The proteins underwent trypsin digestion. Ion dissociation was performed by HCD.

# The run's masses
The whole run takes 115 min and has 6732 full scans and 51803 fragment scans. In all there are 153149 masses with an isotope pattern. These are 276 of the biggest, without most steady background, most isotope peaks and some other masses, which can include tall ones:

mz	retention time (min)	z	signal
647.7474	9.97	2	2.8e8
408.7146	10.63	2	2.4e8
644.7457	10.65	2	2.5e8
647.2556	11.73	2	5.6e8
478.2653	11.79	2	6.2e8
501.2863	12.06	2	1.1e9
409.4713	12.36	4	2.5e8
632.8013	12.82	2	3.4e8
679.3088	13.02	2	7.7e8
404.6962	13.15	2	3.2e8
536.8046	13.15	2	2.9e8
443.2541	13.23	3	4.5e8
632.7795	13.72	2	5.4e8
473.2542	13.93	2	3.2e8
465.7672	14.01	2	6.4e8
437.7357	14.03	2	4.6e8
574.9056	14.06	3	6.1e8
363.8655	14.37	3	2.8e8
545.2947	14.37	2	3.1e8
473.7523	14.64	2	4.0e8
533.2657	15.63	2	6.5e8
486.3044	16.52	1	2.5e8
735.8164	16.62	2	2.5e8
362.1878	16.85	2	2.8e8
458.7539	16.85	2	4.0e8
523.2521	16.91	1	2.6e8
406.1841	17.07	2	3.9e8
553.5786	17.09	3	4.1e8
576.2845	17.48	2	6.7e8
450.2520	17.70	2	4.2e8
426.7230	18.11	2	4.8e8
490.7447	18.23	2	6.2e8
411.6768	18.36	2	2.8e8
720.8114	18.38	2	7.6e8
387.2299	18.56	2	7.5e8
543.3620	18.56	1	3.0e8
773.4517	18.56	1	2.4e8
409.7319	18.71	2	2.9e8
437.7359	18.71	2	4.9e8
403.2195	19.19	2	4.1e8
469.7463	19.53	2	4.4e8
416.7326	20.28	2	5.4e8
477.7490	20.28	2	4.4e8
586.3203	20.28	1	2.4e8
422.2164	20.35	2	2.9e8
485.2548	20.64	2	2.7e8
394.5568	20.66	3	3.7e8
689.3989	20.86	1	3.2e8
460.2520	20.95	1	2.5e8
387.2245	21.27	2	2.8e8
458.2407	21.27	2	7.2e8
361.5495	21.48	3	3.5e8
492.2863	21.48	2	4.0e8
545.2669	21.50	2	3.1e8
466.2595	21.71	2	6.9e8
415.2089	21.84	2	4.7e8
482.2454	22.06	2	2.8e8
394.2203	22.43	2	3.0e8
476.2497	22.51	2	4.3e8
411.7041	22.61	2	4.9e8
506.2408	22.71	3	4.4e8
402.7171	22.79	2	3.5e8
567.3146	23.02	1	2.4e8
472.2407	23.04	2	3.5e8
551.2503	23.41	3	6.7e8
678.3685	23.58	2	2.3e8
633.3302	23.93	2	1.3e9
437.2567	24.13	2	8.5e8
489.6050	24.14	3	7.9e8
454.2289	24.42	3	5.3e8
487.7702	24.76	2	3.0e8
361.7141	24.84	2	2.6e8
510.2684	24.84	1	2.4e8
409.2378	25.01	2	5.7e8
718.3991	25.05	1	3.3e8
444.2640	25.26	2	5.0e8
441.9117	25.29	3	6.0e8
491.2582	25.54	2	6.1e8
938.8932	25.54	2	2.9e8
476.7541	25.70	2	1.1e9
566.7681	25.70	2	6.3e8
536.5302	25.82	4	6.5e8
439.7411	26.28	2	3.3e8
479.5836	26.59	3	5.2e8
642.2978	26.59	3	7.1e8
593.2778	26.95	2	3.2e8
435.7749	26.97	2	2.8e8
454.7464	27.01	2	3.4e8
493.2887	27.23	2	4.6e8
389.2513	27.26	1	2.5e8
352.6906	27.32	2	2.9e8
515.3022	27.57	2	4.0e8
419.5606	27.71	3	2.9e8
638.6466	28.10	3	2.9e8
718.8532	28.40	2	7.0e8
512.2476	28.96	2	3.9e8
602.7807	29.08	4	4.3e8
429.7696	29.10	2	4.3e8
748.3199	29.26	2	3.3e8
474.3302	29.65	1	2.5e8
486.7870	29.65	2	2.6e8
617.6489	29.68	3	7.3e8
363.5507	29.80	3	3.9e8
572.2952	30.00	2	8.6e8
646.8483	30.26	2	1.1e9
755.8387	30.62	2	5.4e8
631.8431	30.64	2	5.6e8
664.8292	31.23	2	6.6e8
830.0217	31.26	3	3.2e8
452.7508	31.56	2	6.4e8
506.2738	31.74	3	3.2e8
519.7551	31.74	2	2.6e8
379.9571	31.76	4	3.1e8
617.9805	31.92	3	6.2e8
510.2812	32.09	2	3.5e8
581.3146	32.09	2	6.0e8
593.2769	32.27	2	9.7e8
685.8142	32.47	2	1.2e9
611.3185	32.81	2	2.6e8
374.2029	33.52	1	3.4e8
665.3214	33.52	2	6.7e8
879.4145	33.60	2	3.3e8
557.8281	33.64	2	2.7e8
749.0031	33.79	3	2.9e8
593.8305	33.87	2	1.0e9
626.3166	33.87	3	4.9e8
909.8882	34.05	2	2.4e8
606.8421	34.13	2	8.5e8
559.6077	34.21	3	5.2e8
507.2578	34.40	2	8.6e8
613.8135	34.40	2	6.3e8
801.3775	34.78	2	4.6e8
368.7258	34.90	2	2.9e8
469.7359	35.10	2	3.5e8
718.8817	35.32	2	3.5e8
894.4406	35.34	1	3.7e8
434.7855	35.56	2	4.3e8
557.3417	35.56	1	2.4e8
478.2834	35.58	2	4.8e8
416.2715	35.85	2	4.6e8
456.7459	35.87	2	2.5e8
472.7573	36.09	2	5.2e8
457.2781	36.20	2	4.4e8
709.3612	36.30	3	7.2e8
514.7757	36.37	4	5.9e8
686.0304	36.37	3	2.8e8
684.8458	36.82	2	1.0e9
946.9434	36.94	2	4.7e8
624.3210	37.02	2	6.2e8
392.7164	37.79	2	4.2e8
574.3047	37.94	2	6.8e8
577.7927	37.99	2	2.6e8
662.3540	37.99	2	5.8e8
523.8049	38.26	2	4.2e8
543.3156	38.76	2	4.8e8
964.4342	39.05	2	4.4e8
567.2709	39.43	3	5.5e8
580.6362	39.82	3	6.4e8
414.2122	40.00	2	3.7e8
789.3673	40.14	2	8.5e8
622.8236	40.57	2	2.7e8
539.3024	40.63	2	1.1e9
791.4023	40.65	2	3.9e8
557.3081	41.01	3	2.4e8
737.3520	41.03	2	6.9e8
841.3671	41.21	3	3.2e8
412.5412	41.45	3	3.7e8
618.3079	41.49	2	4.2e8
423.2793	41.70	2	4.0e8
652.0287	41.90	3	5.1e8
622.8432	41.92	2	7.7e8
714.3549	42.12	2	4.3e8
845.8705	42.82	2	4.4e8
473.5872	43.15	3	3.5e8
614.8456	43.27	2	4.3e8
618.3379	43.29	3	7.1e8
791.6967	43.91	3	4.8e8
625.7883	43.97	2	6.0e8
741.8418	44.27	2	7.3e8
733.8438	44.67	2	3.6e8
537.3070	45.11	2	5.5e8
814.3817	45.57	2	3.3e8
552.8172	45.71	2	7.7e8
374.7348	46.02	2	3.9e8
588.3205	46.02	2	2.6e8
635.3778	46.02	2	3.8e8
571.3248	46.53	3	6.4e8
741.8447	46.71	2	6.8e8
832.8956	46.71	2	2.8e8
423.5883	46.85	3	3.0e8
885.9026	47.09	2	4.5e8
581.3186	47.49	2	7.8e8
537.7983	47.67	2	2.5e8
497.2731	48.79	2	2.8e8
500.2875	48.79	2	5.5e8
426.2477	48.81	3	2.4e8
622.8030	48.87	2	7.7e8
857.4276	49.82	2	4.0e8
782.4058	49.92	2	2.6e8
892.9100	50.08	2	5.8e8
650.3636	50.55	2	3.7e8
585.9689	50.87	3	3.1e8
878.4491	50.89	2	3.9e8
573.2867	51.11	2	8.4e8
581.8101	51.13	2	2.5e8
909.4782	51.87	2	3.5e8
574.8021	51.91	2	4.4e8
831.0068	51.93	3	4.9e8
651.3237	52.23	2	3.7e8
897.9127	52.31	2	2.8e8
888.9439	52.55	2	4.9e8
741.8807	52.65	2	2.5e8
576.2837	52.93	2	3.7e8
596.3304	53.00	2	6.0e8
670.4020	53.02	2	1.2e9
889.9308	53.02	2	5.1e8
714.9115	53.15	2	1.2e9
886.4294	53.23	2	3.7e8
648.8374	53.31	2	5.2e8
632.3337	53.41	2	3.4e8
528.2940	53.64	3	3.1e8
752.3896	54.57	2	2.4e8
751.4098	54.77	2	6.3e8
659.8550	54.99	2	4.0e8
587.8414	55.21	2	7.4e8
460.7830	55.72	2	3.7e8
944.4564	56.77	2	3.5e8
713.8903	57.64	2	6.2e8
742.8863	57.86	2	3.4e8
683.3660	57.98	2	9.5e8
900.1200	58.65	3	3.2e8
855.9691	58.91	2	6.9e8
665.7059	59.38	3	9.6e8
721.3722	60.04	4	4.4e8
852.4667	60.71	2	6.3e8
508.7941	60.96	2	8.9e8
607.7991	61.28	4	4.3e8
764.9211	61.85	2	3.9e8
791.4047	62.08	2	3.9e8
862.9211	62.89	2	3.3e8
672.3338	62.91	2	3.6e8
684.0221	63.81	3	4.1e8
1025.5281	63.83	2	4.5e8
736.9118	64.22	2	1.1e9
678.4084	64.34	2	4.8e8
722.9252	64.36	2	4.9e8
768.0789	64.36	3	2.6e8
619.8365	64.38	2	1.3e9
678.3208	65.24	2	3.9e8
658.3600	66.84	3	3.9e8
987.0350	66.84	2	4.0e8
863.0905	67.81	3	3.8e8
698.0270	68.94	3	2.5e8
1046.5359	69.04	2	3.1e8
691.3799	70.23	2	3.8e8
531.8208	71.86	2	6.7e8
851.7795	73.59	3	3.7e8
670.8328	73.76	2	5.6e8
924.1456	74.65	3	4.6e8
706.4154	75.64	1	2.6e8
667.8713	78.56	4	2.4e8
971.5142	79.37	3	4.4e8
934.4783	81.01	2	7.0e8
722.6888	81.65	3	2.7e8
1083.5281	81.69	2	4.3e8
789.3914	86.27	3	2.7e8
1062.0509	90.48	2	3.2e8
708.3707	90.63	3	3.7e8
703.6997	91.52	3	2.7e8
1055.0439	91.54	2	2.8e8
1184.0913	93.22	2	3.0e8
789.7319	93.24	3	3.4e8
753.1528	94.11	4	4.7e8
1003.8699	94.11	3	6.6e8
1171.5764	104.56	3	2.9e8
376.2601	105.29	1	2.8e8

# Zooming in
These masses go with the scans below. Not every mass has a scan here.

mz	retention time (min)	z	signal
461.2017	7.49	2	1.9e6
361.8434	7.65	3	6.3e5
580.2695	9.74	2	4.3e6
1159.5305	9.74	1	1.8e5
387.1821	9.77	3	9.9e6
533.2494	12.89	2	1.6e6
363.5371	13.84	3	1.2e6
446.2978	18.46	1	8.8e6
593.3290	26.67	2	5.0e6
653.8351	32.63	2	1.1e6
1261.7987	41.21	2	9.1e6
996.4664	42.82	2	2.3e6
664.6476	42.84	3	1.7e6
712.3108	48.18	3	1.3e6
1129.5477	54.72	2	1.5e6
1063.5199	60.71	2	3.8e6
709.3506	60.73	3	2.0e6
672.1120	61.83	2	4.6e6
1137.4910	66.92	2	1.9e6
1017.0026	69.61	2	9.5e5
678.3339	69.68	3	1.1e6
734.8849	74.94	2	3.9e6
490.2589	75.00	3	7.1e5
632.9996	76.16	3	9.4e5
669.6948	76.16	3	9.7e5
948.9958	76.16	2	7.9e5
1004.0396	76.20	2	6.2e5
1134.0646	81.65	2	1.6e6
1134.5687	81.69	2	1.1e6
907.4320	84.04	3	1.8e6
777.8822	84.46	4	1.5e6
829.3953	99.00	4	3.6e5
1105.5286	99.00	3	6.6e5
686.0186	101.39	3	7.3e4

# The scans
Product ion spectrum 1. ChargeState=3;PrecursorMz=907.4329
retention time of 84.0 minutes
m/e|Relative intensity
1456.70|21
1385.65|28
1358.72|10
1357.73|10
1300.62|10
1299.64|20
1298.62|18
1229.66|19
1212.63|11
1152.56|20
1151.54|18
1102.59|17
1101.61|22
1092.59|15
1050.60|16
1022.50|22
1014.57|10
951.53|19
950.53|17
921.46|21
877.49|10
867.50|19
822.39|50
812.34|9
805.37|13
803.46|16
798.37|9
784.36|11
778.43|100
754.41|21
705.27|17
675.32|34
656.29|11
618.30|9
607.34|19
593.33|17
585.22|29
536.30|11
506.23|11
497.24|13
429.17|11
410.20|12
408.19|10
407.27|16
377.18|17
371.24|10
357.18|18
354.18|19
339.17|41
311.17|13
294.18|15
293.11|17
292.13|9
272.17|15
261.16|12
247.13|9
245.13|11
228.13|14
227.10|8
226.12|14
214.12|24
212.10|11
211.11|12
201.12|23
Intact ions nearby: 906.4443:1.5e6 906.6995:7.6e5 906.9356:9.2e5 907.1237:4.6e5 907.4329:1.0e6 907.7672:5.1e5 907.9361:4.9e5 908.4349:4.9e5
Assigned peaks: 214.12 b2, 1101.61 y9, 754.41 y6, 607.34 y5, 867.50 y7, 1229.66 y10, 377.18 b3, 407.27 y3, 294.18 y2, 536.30 y4, 506.23 b4, 1212.63 y10-NH3, 1358.72 y11 13C, 1014.57 y8, 1357.73 y11
Likeliest peptide: NVYESSPEQDDVQQSFLFAELFK (99%)

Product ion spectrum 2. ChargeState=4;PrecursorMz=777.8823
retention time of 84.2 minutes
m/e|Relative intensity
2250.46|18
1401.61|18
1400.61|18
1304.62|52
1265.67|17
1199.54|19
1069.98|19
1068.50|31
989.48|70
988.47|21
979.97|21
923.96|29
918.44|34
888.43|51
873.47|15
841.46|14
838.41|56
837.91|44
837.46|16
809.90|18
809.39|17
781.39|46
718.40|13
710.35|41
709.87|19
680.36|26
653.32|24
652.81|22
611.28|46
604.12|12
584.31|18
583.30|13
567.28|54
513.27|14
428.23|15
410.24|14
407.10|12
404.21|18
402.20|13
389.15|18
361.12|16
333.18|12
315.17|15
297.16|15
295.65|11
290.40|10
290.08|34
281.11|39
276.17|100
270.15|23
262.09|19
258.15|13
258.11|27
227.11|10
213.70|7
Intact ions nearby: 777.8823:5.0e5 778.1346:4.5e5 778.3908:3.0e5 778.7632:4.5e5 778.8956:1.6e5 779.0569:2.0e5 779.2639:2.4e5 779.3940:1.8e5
Assigned peaks: 276.17 y2, 989.48 y9, 838.41 y16^2 13C, 1304.62 y12, 888.43 y17^2, 781.39 y7, 611.28 y5, 837.91 y16^2, 710.35 y6, 290.08 internal C(+57.02)E, 918.44 y8, 1068.50 y20^2, 923.96 y18^2, 258.11 internal GAE, 270.15 b3-H2O, 652.81 y12^2, 988.47 y19^2, 262.09 internal C(+57.02)E-CO, 809.90 y15^2 13C, 584.31 b6-H2O, 389.15 internal VC(+57.02)E, 809.39 y15^2, 361.12 internal C(+57.02)EA, 315.17 internal SIN, 297.16 internal SIN-H2O, 873.47 b9, 402.20 internal SSIN, 258.15 internal SAV
Likeliest peptide: ISSINSISAVC(+57.02)EATGAEISEVAHAVGYDTR as its M+1 isotope (90%)

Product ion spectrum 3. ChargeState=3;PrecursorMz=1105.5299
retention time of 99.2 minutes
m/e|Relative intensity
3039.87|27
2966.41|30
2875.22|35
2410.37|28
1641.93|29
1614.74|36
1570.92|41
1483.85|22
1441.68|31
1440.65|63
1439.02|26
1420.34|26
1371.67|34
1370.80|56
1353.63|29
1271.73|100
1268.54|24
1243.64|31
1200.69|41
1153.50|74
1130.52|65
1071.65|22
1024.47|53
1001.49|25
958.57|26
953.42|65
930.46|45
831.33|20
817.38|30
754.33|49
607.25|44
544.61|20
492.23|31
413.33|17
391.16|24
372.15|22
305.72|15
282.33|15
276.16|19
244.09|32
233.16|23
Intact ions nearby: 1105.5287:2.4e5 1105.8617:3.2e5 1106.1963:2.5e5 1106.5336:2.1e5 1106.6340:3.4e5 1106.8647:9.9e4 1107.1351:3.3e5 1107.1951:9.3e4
Assigned peaks: 1153.50 y10, 1130.52 b10, 953.42 y8, 1440.65 y13, 1024.47 y9, 754.33 y6, 930.46 b8, 607.25 y5, 1614.74 b14, 1371.67 b12, 244.09 internal QD, 492.23 y4, 1243.64 b11, 817.38 b7, 1353.63 y12, 1001.49 b9, 391.16 internal QDF, 233.16 a2, 372.15 internal QQD, 276.16 y2
Likeliest peptide: FLEDPSQLAEIQQDFLSSLEAAQFDTDEK (99%)

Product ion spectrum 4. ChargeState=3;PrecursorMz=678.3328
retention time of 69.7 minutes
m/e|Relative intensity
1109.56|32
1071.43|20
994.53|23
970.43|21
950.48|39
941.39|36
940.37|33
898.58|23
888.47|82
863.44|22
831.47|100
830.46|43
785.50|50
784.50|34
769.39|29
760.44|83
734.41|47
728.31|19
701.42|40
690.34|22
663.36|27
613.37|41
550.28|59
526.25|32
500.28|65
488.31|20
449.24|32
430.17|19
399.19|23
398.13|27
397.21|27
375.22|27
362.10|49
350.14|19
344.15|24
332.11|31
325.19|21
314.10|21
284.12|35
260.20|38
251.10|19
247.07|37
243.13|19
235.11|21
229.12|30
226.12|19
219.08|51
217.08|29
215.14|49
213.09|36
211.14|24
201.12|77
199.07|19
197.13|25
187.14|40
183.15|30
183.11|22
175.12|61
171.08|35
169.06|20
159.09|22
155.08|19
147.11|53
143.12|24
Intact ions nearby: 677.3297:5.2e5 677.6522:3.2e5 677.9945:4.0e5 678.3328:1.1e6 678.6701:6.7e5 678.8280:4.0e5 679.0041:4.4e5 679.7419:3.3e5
Assigned peaks: 550.28 y5, 147.11 y1, 734.41 y7, 950.48 y9, 449.24 y4, 332.11 b3, 217.08 b2, 663.36 y6, 863.44 y8, 970.43 b9, 314.10 b3-H2O, 728.31 b7, 199.07 b2-H2O
Likeliest peptide: ESDIPDALELSEAITSNTK (90%)

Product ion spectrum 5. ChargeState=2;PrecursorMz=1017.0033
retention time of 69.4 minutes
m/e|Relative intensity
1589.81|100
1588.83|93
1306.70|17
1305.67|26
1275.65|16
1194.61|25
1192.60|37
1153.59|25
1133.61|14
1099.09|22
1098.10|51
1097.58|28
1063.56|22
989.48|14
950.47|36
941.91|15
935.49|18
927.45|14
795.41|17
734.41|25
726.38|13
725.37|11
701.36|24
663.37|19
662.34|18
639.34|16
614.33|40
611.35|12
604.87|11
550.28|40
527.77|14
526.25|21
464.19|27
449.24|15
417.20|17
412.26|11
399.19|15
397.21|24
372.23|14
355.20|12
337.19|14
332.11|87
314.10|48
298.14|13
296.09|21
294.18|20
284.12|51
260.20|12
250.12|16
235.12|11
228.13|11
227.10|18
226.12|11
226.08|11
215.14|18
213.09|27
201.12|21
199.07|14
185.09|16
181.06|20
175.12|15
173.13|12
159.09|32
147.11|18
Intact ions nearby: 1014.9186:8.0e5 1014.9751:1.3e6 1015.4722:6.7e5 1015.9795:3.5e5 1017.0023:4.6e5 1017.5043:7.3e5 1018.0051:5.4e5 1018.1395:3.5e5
The same neutral mass as scan 4, at another charge and at about the same time. Shared peaks include scan 4's b3, y1, y4, y5, y6, y7 and y9.
Assigned peaks: 1588.83 y15, 332.11 b3, 284.12 internal PDA, 314.10 b3-H2O, 550.28 y5, 1192.60 y11, 950.47 y9, 1305.67 y12, 734.41 y7, 397.21 internal IPDA, 1063.56 y10, 526.25 internal PDALE, 663.37 y6, 147.11 y1, 639.34 internal PDALEL, 449.24 y4, 199.07 b2-H2O
Likeliest peptide: ESDIPDALELSEAITSNTK (99%)

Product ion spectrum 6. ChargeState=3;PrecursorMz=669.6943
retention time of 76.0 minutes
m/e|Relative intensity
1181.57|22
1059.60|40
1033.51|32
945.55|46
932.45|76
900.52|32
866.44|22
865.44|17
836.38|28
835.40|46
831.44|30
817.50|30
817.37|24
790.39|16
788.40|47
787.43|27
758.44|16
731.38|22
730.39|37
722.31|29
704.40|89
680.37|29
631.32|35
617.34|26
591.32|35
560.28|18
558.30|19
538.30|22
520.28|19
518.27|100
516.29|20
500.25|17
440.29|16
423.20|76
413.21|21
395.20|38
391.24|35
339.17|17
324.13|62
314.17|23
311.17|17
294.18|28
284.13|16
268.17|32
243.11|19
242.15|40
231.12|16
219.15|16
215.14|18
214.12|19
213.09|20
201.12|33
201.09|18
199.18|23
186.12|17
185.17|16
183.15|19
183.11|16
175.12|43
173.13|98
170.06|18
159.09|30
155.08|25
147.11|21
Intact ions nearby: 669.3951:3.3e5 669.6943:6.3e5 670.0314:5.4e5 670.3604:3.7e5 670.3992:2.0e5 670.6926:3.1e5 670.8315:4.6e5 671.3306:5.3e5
Assigned peaks: 704.40 y6, 423.20 b4, 324.13 b3, 835.40 b8, 945.55 y9, 242.15 internal GAI, 1059.60 y10, 391.24 y3, 591.32 y5, 817.50 y7, 722.31 b7, 413.21 internal PDSI, 147.11 y1, 520.28 y4, 243.11 internal NGA, 560.28 b11^2, 865.44 b17-H2O^2
Likeliest peptide: GEHVPDSILNGAILAEMLK (99%)

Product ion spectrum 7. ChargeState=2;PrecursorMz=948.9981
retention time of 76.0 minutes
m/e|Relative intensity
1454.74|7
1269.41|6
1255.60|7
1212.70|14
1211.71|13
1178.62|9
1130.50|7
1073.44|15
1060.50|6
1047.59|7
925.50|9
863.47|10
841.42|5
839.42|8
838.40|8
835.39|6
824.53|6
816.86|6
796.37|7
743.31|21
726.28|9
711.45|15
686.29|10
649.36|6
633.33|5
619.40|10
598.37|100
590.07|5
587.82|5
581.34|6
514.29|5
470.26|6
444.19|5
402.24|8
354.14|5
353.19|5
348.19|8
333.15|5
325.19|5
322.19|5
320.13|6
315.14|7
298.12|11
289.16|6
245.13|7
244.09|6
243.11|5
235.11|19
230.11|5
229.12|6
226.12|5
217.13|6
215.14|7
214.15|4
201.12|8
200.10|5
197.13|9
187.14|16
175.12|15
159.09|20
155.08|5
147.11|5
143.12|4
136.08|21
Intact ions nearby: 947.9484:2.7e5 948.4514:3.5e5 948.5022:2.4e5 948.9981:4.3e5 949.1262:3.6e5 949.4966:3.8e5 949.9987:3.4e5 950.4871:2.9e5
Assigned peaks: 598.37 y5, 743.31 b6, 159.09 imm(W), 1073.44 b9, 711.45 y6, 175.12 y1, 1211.71 y11, 298.12 b2-H2O, 686.29 b5, 726.28 b6-NH3, 197.13 internal PV, 402.24 y3, 315.14 internal WQ, 581.34 y5-NH3, 824.53 y7, 289.16 y2, 243.11 internal QN, 444.19 b3, 200.10 internal QA
Likeliest peptide: (+42.01)-SWQNQGMQALIPVINR (99%)

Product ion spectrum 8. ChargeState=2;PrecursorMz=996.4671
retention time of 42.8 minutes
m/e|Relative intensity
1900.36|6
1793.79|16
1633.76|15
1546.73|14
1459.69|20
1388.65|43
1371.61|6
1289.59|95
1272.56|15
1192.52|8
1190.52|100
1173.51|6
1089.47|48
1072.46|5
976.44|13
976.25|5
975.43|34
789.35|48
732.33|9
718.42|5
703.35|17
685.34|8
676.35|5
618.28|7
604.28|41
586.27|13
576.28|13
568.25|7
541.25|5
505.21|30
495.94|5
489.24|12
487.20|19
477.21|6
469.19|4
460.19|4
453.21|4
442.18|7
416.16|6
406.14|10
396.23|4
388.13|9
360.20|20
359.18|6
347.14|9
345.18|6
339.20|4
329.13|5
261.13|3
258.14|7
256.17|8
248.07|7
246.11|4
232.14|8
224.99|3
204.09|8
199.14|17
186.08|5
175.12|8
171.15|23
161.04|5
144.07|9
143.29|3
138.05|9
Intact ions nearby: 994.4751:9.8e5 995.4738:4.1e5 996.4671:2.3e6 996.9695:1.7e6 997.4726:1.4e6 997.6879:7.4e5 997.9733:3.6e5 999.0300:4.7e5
Assigned peaks: 1190.52 y10, 1289.59 y11, 1089.47 y9, 789.35 y7, 1388.65 y12, 604.28 b7, 975.43 y8, 171.15 a2, 1459.69 y13, 360.20 y3, 487.20 internal WGNE, 703.35 b8, 199.14 b2, 1793.79 y17, 1272.56 y11-NH3, 1633.76 y15, 1546.73 y14, 586.27 b7-H2O, 576.28 a7, 489.24 y4, 732.33 y6, 347.14 internal VGCS, 256.17 b3, 232.14 y2, 175.12 y1, 685.34 b8-H2O, 618.28 y5, 248.07 internal GCS, 258.14 internal SAV, 345.18 internal SSAV, 359.18 b4, 161.04 internal GC, 246.11 internal SSA
Likeliest peptide: VVGCSSAVVTNWGNEEQGR (99%)

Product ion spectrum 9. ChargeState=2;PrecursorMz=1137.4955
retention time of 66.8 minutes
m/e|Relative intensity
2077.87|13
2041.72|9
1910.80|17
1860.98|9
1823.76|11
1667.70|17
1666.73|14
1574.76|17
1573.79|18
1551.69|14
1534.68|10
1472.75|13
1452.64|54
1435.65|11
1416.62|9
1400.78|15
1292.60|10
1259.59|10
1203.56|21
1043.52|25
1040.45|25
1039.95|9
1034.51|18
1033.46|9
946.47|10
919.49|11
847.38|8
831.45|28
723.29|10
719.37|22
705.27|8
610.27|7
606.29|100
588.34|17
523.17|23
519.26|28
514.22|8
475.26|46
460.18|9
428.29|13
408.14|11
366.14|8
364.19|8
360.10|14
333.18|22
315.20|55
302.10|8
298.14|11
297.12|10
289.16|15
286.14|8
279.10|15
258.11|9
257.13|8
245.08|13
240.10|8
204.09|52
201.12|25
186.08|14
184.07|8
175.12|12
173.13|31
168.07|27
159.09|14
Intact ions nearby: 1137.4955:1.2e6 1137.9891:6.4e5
Assigned peaks: 606.29 y5, 1452.64 y12, 173.13 a2, 519.26 y4, 201.12 b2, 523.17 internal YDED, 719.37 y6, 333.18 y3, 1034.51 y9, 1910.80 y16, 1551.69 y13, 159.09 imm(W), 1666.73 y14, 360.10 internal DED, 408.14 internal YDE, 919.49 y8, 1292.60 y11, 1534.68 y13-NH3, 723.29 b6, 460.18 internal SWGE, 705.27 b6-H2O, 364.19 b3
Likeliest peptide: SLYDEDVC(+57.02)EEDSLISWGEK (99%)

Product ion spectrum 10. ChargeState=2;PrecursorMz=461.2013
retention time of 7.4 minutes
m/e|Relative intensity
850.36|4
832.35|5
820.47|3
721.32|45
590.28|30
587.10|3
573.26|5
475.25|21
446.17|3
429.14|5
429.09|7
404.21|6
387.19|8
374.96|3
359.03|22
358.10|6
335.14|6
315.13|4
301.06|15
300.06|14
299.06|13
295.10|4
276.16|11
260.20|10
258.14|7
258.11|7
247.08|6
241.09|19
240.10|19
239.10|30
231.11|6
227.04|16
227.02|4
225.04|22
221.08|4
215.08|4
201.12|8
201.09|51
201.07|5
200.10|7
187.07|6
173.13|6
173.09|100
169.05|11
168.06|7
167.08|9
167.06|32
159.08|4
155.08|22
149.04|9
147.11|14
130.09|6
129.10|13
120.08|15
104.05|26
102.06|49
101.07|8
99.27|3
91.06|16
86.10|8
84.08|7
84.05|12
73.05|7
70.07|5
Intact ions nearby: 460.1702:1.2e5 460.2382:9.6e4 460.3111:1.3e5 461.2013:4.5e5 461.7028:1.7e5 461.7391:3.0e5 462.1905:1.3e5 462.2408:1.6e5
Assigned peaks: 173.09 a2, 201.09 b2, 102.06 imm(E), 721.32 y6, 590.28 y5, 104.05 imm(M), 475.25 y4, 147.11 y1, 129.10 y1-H2O, 84.05 imm(E-H2O), 276.16 y2, 101.07 imm(Q), 387.19 y3-NH3, 84.08 imm(K-NH3), 258.14 y2-H2O, 404.21 y3, 130.09 y1-NH3, 832.35 y7-H2O, 573.26 y5-NH3, 429.14 b4-H2O, 315.13 internal DAQ, 850.36 y7, 446.17 internal MDAQ
Likeliest peptide: AEMDAQEK (90%)

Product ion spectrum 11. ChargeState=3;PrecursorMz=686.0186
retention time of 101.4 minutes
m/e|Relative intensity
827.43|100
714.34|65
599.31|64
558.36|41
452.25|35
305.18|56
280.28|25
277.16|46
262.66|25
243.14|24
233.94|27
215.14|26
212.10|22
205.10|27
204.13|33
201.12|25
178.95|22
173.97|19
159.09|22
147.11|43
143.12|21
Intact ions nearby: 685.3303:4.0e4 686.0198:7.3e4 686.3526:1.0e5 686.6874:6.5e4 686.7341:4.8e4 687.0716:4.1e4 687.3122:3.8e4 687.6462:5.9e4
Assigned peaks: 827.43 y7, 714.34 y6, 599.31 y5, 305.18 y3, 147.11 y1, 452.25 y4, 204.13 y2, 215.14 internal LT
Likeliest peptide: GTQGATQLTEEILDFFTGK (90%)

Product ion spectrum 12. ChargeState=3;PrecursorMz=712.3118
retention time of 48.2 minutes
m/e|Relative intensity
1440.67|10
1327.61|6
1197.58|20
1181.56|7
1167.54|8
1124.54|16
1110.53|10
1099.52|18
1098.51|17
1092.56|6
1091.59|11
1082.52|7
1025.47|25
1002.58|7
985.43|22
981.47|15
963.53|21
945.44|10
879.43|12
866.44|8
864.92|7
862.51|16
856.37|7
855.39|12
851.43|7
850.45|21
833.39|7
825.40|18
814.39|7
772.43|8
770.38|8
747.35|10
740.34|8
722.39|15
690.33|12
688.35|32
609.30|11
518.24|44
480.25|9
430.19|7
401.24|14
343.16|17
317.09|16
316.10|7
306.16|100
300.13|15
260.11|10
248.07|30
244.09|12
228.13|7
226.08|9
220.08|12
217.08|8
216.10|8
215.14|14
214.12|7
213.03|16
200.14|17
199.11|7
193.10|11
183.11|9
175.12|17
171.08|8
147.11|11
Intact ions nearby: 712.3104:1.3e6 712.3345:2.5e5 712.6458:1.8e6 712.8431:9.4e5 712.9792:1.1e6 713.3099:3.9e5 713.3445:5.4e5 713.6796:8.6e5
Assigned peaks: 306.16 y2, 518.24 y4, 688.35 y6, 248.07 b2, 985.43 y8, 1197.58 y10, 825.40 y7, 1099.52 y9 13C, 175.12 y1, 343.16 internal VNE, 1098.51 y9, 220.08 a2, 1440.67 y12, 770.38 y13^2
Likeliest peptide: SC(+57.02)C(+57.02)TSVNEVIC(+57.02)HGIPDMR (99%)

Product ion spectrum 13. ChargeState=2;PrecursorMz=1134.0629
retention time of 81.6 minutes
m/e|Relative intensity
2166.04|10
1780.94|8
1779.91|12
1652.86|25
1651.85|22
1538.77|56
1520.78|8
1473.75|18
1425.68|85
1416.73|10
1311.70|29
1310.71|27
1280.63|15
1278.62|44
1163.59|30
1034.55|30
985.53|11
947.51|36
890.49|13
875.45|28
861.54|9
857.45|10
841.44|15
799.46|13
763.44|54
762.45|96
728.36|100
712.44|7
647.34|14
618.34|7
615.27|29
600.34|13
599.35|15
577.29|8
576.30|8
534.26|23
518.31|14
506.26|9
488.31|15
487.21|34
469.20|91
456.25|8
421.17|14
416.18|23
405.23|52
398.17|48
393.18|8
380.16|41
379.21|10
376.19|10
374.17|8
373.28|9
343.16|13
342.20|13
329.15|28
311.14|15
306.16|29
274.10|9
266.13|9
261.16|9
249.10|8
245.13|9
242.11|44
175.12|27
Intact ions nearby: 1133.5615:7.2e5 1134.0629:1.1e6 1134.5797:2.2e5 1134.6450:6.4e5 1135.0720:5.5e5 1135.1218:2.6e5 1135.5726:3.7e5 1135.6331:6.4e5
Assigned peaks: no assignments
Likeliest peptide: unidentified

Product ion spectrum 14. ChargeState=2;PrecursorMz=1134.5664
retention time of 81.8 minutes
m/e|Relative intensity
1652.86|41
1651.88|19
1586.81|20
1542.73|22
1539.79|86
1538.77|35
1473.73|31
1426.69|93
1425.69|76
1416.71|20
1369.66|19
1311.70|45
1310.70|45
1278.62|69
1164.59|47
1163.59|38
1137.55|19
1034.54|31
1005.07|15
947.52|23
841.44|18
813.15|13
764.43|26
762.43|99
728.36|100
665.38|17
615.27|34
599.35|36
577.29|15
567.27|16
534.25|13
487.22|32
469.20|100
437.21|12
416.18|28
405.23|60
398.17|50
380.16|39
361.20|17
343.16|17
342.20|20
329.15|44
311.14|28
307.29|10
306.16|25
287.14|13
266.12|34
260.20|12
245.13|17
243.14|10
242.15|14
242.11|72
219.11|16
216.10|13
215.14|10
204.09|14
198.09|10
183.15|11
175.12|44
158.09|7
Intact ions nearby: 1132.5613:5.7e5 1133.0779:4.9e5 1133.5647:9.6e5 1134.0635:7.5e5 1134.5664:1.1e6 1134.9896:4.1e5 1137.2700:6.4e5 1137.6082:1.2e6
Assigned peaks: 728.36 b6, 1426.69 y13 13C, 1539.79 y14 13C, 1425.69 y13, 1164.59 y11 13C, 1311.70 y12 13C, 1310.70 y12, 175.12 y1, 1163.59 y11, 1538.77 y14, 841.44 b7, 243.14 b2, 215.14 a2, 158.09 y1-NH3
Likeliest peptide: ELDELQLDFSVVTSDMGLVR as its M+2 isotope (35%)

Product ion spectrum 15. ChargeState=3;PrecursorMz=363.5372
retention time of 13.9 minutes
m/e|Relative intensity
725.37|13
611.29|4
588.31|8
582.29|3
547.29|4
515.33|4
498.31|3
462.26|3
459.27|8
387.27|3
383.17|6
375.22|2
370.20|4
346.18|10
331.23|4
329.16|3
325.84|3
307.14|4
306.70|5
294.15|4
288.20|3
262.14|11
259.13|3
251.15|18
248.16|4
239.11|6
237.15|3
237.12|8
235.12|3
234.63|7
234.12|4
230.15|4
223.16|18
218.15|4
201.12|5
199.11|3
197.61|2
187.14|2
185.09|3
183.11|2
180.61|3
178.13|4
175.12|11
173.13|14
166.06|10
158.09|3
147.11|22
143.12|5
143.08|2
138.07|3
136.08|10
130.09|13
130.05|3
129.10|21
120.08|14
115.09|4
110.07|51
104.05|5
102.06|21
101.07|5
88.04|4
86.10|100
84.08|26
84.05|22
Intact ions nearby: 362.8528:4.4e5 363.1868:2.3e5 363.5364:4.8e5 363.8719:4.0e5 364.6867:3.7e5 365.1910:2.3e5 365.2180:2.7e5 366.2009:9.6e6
Assigned peaks: 86.10 imm(L/I), 110.07 imm(H), 84.05 imm(E-H2O), 102.06 imm(E), 223.16 a2, 251.15 b2, 725.37 y6, 175.12 y1, 346.18 y3, 588.31 y5, 459.27 y4, 158.09 y1-NH3, 325.84 y8^3, 329.16 y3-NH3
Likeliest peptide: IHIHELNGR (99%)

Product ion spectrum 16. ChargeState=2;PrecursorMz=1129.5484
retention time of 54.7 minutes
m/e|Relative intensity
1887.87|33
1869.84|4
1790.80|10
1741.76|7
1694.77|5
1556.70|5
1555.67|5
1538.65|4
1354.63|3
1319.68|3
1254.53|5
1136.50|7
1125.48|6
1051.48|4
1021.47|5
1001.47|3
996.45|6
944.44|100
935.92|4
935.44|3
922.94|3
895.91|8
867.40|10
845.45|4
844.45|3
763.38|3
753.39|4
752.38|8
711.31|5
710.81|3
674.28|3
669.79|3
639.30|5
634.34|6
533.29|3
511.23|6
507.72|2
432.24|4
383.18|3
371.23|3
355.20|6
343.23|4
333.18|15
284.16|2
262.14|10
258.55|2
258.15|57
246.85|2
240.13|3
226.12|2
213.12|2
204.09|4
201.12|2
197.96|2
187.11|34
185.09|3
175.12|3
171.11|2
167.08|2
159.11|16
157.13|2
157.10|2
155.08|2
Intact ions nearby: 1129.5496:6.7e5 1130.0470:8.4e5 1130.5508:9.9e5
Assigned peaks: 944.44 y17^2, 258.15 b3, 187.11 b2, 1887.87 y17, 159.11 a2, 333.18 y3, 1790.80 y16, 262.14 y2, 895.91 y16^2, 1136.50 y10, 511.23 internal PPGMQ, 634.34 y6, 639.30 internal PPGMQQ, 1021.47 y9, 432.24 y4, 935.92 y17-NH3^2, 753.39 b8, 1869.84 y17-H2O, 343.23 a4, 533.29 y5, 935.44 y17-H2O^2, 383.18 internal PPGM, 763.38 y7, 240.13 b3-H2O, 371.23 b4, 171.11 internal VA, 201.12 internal TV, 155.08 internal PG
Likeliest peptide: SVALPPGMQQIDEEETTVADK (99%)

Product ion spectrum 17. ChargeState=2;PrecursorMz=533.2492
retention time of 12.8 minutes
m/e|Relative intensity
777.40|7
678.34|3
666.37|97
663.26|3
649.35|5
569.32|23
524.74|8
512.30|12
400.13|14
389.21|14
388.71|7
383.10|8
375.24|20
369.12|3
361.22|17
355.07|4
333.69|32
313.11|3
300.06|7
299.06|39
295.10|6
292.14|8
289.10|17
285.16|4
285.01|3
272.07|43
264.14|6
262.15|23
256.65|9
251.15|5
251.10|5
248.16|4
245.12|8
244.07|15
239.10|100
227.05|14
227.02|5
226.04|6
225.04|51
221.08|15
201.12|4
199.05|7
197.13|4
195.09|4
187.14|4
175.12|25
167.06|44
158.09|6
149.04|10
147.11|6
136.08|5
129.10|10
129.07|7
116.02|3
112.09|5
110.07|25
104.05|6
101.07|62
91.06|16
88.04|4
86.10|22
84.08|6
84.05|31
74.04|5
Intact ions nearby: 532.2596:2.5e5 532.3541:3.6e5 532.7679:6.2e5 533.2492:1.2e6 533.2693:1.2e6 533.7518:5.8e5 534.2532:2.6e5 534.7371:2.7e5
Assigned peaks: 666.37 y6, 101.07 imm(Q), 272.07 b2-NH3, 333.69 y6^2, 84.05 imm(Q-NH3), 110.07 imm(H), 175.12 y1, 569.32 y5, 262.15 y2, 86.10 imm(L/I), 375.24 y3, 289.10 b2, 400.13 b3, 389.21 y7^2, 512.30 y4, 256.65 y4^2, 383.10 b3-NH3, 292.14 internal PGH, 245.12 y2-NH3, 524.74 precursor-NH3^2, 777.40 y7, 158.09 y1-NH3, 112.09 imm(R-NH3), 251.15 internal HI, 195.09 internal GH, 285.16 y5^2, 201.12 internal IS
Likeliest peptide: C(+57.02)QQ(-17.03)PGHISR (75%)

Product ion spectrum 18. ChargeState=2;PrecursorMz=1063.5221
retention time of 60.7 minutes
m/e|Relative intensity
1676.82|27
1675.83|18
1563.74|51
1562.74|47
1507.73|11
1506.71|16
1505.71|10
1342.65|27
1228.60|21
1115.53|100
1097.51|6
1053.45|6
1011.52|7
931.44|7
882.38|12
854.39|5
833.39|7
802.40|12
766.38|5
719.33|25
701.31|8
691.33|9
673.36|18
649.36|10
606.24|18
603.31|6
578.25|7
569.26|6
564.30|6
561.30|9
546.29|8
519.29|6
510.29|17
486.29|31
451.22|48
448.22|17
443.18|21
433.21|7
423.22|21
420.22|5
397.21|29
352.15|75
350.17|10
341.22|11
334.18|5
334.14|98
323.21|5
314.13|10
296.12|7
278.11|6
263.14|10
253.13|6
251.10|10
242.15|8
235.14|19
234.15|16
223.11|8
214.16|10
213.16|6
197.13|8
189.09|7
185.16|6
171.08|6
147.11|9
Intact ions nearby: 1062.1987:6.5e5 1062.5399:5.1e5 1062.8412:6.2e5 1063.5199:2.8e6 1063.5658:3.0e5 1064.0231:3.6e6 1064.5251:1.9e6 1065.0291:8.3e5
Assigned peaks: 1115.53 y9, 334.14 b3-H2O, 352.15 b3, 1563.74 y13 13C, 451.22 b4, 1562.74 y13, 397.21 y3, 1342.65 y11, 1676.82 y14 13C, 719.33 internal PSEEYL, 443.18 internal PSEE, 1228.60 y10, 423.22 a4, 235.14 internal YV-CO, 1675.83 y14, 606.24 internal PSEEY, 673.36 y5, 510.29 y4, 448.22 internal IGYN, 1506.71 y12 13C, 234.15 y2, 802.40 y6, 1505.71 y12, 251.10 internal SY, 263.14 internal YV, 350.17 internal SYV, 314.13 internal PSE, 147.11 y1, 223.11 internal SY-CO, 546.29 b5-H2O, 931.44 y7, 433.21 b4-H2O, 189.09 b2, 1011.52 b9, 296.12 internal PSE-H2O, 171.08 b2-H2O, 213.16 internal VI, 185.16 internal VI-CO, 569.26 internal EYLY, 603.31 b6-H2O, 564.30 b5, 1097.51 y9-H2O, 278.11 internal YN, 766.38 b7-H2O, 334.18 internal IGY
Likeliest peptide: TSYVIGYNLPSEEYLYSK (99%)

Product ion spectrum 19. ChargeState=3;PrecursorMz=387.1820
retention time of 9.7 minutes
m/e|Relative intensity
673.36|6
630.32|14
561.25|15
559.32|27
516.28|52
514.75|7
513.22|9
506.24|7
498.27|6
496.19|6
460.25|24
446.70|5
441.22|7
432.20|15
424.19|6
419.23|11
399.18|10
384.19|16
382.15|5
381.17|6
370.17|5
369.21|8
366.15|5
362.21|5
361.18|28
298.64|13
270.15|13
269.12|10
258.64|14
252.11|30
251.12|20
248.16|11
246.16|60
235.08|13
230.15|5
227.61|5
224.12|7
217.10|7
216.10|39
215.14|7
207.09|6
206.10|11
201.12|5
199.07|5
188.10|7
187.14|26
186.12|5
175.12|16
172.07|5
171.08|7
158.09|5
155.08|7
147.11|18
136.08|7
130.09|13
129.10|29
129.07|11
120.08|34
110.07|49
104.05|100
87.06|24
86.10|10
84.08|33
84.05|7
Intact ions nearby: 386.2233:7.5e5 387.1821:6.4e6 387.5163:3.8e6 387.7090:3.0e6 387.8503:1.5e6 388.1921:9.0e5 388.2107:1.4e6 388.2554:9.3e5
Assigned peaks: 104.05 imm(M), 516.28 y5, 110.07 imm(H), 216.10 internal NT, 120.08 imm(F), 84.08 imm(K-NH3), 252.11 internal NH, 129.10 y1-H2O, 87.06 imm(N), 251.12 a2, 147.11 y1, 384.19 y7^2, 258.64 y5^2, 630.32 y6, 130.09 y1-NH3, 419.23 y4, 248.16 y2, 269.12 internal NPG, 399.18 internal FNH, 513.22 internal FNHN, 514.75 y9^2, 506.24 y9-NH3^2, 441.22 y8^2, 224.12 internal NH-CO, 188.10 internal NT-CO, 155.08 internal PG, 498.27 y5-H2O, 230.15 y2-H2O, 362.21 y3, 370.17 internal PGNT, 172.07 internal GN
Likeliest peptide: MFNHNPGNTK (99%)

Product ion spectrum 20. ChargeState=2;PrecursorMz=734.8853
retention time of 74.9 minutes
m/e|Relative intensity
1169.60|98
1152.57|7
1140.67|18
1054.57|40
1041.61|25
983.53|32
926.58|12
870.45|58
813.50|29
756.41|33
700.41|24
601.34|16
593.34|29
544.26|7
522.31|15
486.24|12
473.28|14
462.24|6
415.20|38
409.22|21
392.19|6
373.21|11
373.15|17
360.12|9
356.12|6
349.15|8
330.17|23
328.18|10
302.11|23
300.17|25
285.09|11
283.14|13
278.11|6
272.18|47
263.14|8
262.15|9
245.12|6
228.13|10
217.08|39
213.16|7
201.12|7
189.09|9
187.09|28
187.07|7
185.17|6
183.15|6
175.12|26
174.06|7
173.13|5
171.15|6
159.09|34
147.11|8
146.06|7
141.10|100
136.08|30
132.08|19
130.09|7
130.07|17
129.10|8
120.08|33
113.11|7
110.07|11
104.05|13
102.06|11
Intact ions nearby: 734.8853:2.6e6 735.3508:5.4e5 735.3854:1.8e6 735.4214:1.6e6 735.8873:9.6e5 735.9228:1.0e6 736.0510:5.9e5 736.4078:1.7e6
Assigned peaks: 1169.60 y10, 870.45 y7, 272.18 a2, 1054.57 y9, 415.20 b3, 159.09 imm(W), 120.08 imm(F), 756.41 y6, 983.53 y8, 136.08 imm(Y), 593.34 y5, 175.12 y1, 300.17 b2, 302.11 internal WD, 409.22 y3, 373.15 internal WDA, 522.31 y4, 486.24 b4, 228.13 internal LN, 262.15 y2, 349.15 internal NYA, 187.07 internal DA, 1152.57 y10-NH3, 462.24 internal ALNY, 245.12 y2-NH3, 392.19 y3-NH3, 278.11 internal NY
Likeliest peptide: LWDALNYAIFSR (99%)
Likely interfering peptide: SEIVDILVQGLQR, charge 2, m/z 735.42; its peaks: 217.08 b2, 330.17 b3, 473.28 y4, 544.26 b5, 601.34 y5, 700.41 y6, 813.50 y7, 926.58 y8, 1041.61 y9, 1140.67 y10

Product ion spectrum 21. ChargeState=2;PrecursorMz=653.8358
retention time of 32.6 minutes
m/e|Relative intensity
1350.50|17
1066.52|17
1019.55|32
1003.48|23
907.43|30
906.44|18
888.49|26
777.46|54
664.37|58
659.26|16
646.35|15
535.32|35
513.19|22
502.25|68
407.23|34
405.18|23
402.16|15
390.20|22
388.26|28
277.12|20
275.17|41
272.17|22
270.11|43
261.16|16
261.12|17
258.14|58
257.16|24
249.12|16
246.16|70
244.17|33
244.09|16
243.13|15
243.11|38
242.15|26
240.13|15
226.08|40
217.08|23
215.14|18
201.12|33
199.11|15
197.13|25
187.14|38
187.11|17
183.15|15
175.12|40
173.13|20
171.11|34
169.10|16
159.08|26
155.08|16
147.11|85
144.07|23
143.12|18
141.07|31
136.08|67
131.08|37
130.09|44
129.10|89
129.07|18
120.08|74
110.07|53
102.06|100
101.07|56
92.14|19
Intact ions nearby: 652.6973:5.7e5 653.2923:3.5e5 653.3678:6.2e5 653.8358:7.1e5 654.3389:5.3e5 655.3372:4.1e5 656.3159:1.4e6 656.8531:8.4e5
Assigned peaks: 102.06 imm(E), 129.10 y1-H2O, 147.11 y1, 120.08 imm(F), 664.37 y5, 258.14 y2-NH3, 101.07 imm(Q), 777.46 y6, 130.09 y1-NH3, 270.11 b3-H2O, 275.17 y2, 131.08 a2, 535.32 y4, 1019.55 y8, 141.07 b2-H2O, 388.26 y3, 159.08 b2, 888.49 y7-NH3, 257.16 y2-H2O, 390.20 internal IEF, 513.19 b5-NH3, 646.35 y5-H2O, 402.16 b4
Likeliest peptide: ASENQIEFIQK (99%)

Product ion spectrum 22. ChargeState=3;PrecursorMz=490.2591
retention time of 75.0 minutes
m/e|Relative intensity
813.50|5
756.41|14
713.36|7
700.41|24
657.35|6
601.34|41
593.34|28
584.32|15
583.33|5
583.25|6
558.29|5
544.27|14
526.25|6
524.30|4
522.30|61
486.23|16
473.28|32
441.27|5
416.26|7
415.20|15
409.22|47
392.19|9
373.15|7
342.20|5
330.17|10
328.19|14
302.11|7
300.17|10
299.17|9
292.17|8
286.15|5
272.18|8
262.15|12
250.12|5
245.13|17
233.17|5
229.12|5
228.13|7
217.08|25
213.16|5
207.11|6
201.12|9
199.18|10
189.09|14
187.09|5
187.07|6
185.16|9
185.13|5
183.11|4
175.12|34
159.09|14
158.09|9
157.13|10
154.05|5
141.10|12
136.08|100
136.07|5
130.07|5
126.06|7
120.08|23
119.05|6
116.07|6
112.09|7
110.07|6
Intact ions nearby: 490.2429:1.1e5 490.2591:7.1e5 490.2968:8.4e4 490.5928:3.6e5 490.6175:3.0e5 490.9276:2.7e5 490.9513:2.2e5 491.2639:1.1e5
Same neutral mass as scan 20, at another charge and at about the same time. Shared peaks include that scan's b3, b4, y1, y2, y3, y4, y5 and y6.
Assigned peaks: 136.08 imm(Y), 522.30 y4, 409.22 y3, 175.12 y1, 593.34 y5, 120.08 imm(F), 245.13 y2-NH3, 486.23 b4, 415.20 b3, 159.09 imm(W), 756.41 y6, 262.15 y2, 300.17 b2, 157.13 internal AL-CO, 158.09 y1-NH3, 392.19 y3-NH3, 299.17 internal ALN, 272.18 a2, 228.13 internal LN, 373.15 internal WDA, 302.11 internal WD, 713.36 b6, 112.09 imm(R-NH3), 187.07 internal DA, 185.13 internal AL
Likeliest peptide: LWDALNYAIFSR (99%)
Likely interfering peptide: SEIVDILVQGLQR, charge 3, m/z 490.62; its peaks: 217.08 b2, 330.17 b3, 416.26 y3, 473.28 y4, 544.27 b5, 601.34 y5, 657.35 b6, 700.41 y6, 813.50 y7

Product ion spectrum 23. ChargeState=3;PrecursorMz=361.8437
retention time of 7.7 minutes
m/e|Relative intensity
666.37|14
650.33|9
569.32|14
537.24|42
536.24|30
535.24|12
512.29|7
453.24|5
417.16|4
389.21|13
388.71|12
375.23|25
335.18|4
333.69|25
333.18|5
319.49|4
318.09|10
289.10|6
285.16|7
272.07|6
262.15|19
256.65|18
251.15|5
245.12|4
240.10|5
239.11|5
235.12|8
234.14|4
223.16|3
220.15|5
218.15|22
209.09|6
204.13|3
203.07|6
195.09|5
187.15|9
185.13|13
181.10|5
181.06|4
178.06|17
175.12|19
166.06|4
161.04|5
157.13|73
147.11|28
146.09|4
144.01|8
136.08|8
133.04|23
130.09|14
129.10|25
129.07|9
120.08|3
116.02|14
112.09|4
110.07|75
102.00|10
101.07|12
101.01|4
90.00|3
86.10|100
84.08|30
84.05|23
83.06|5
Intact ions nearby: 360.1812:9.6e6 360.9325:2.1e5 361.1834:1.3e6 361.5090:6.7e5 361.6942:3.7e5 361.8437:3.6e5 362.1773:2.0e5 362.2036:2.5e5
Assigned peaks: 86.10 imm(L/I), 110.07 imm(H), 375.23 y3, 333.69 y6^2, 133.04 a1, 84.05 imm(Q-NH3), 262.15 y2, 175.12 y1, 256.65 y4^2, 569.32 y5, 666.37 y6, 389.21 y7-NH3^2, 101.07 imm(Q), 388.71 y7-H2O^2, 512.29 y4, 285.16 y5^2, 272.07 b2-NH3, 289.10 b2, 453.24 y8-NH3^2, 251.15 internal HI, 112.09 imm(R-NH3), 417.16 b3, 245.12 y2-NH3, 223.16 internal HI-CO
Likeliest peptide: C(+57.02)QQPGHISR as its M+1 isotope (99%)

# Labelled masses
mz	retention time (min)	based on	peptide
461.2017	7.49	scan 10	AEMDAQEK
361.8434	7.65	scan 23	C(+57.02)QQPGHISR as its M+1 isotope
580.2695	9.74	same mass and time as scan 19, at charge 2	MFNHNPGNTK
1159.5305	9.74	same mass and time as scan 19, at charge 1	MFNHNPGNTK
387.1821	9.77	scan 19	MFNHNPGNTK
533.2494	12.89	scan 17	C(+57.02)QQ(-17.03)PGHISR (uncertain)
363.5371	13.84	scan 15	IHIHELNGR
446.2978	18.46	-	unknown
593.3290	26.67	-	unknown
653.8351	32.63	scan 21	ASENQIEFIQK
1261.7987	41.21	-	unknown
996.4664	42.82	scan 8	VVGCSSAVVTNWGNEEQGR
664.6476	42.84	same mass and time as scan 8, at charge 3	VVGCSSAVVTNWGNEEQGR
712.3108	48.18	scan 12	SC(+57.02)C(+57.02)TSVNEVIC(+57.02)HGIPDMR
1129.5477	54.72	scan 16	SVALPPGMQQIDEEETTVADK
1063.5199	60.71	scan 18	TSYVIGYNLPSEEYLYSK
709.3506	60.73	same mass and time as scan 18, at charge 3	TSYVIGYNLPSEEYLYSK
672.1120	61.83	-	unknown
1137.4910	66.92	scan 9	SLYDEDVC(+57.02)EEDSLISWGEK
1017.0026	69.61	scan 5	ESDIPDALELSEAITSNTK
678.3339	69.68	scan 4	ESDIPDALELSEAITSNTK
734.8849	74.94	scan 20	LWDALNYAIFSR
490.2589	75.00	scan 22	LWDALNYAIFSR
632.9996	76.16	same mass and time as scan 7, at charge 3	(+42.01)-SWQNQGMQALIPVINR
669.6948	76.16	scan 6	GEHVPDSILNGAILAEMLK
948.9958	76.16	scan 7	(+42.01)-SWQNQGMQALIPVINR
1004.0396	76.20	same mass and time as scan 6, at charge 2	GEHVPDSILNGAILAEMLK
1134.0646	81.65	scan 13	unknown
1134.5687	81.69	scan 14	ELDELQLDFSVVTSDMGLVR as its M+2 isotope (only a guess)
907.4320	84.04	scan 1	NVYESSPEQDDVQQSFLFAELFK
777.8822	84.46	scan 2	ISSINSISAVC(+57.02)EATGAEISEVAHAVGYDTR as its M+1 isotope
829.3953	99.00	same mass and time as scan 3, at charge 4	FLEDPSQLAEIQQDFLSSLEAAQFDTDEK
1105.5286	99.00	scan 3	FLEDPSQLAEIQQDFLSSLEAAQFDTDEK
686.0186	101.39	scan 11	GTQGATQLTEEILDFFTGK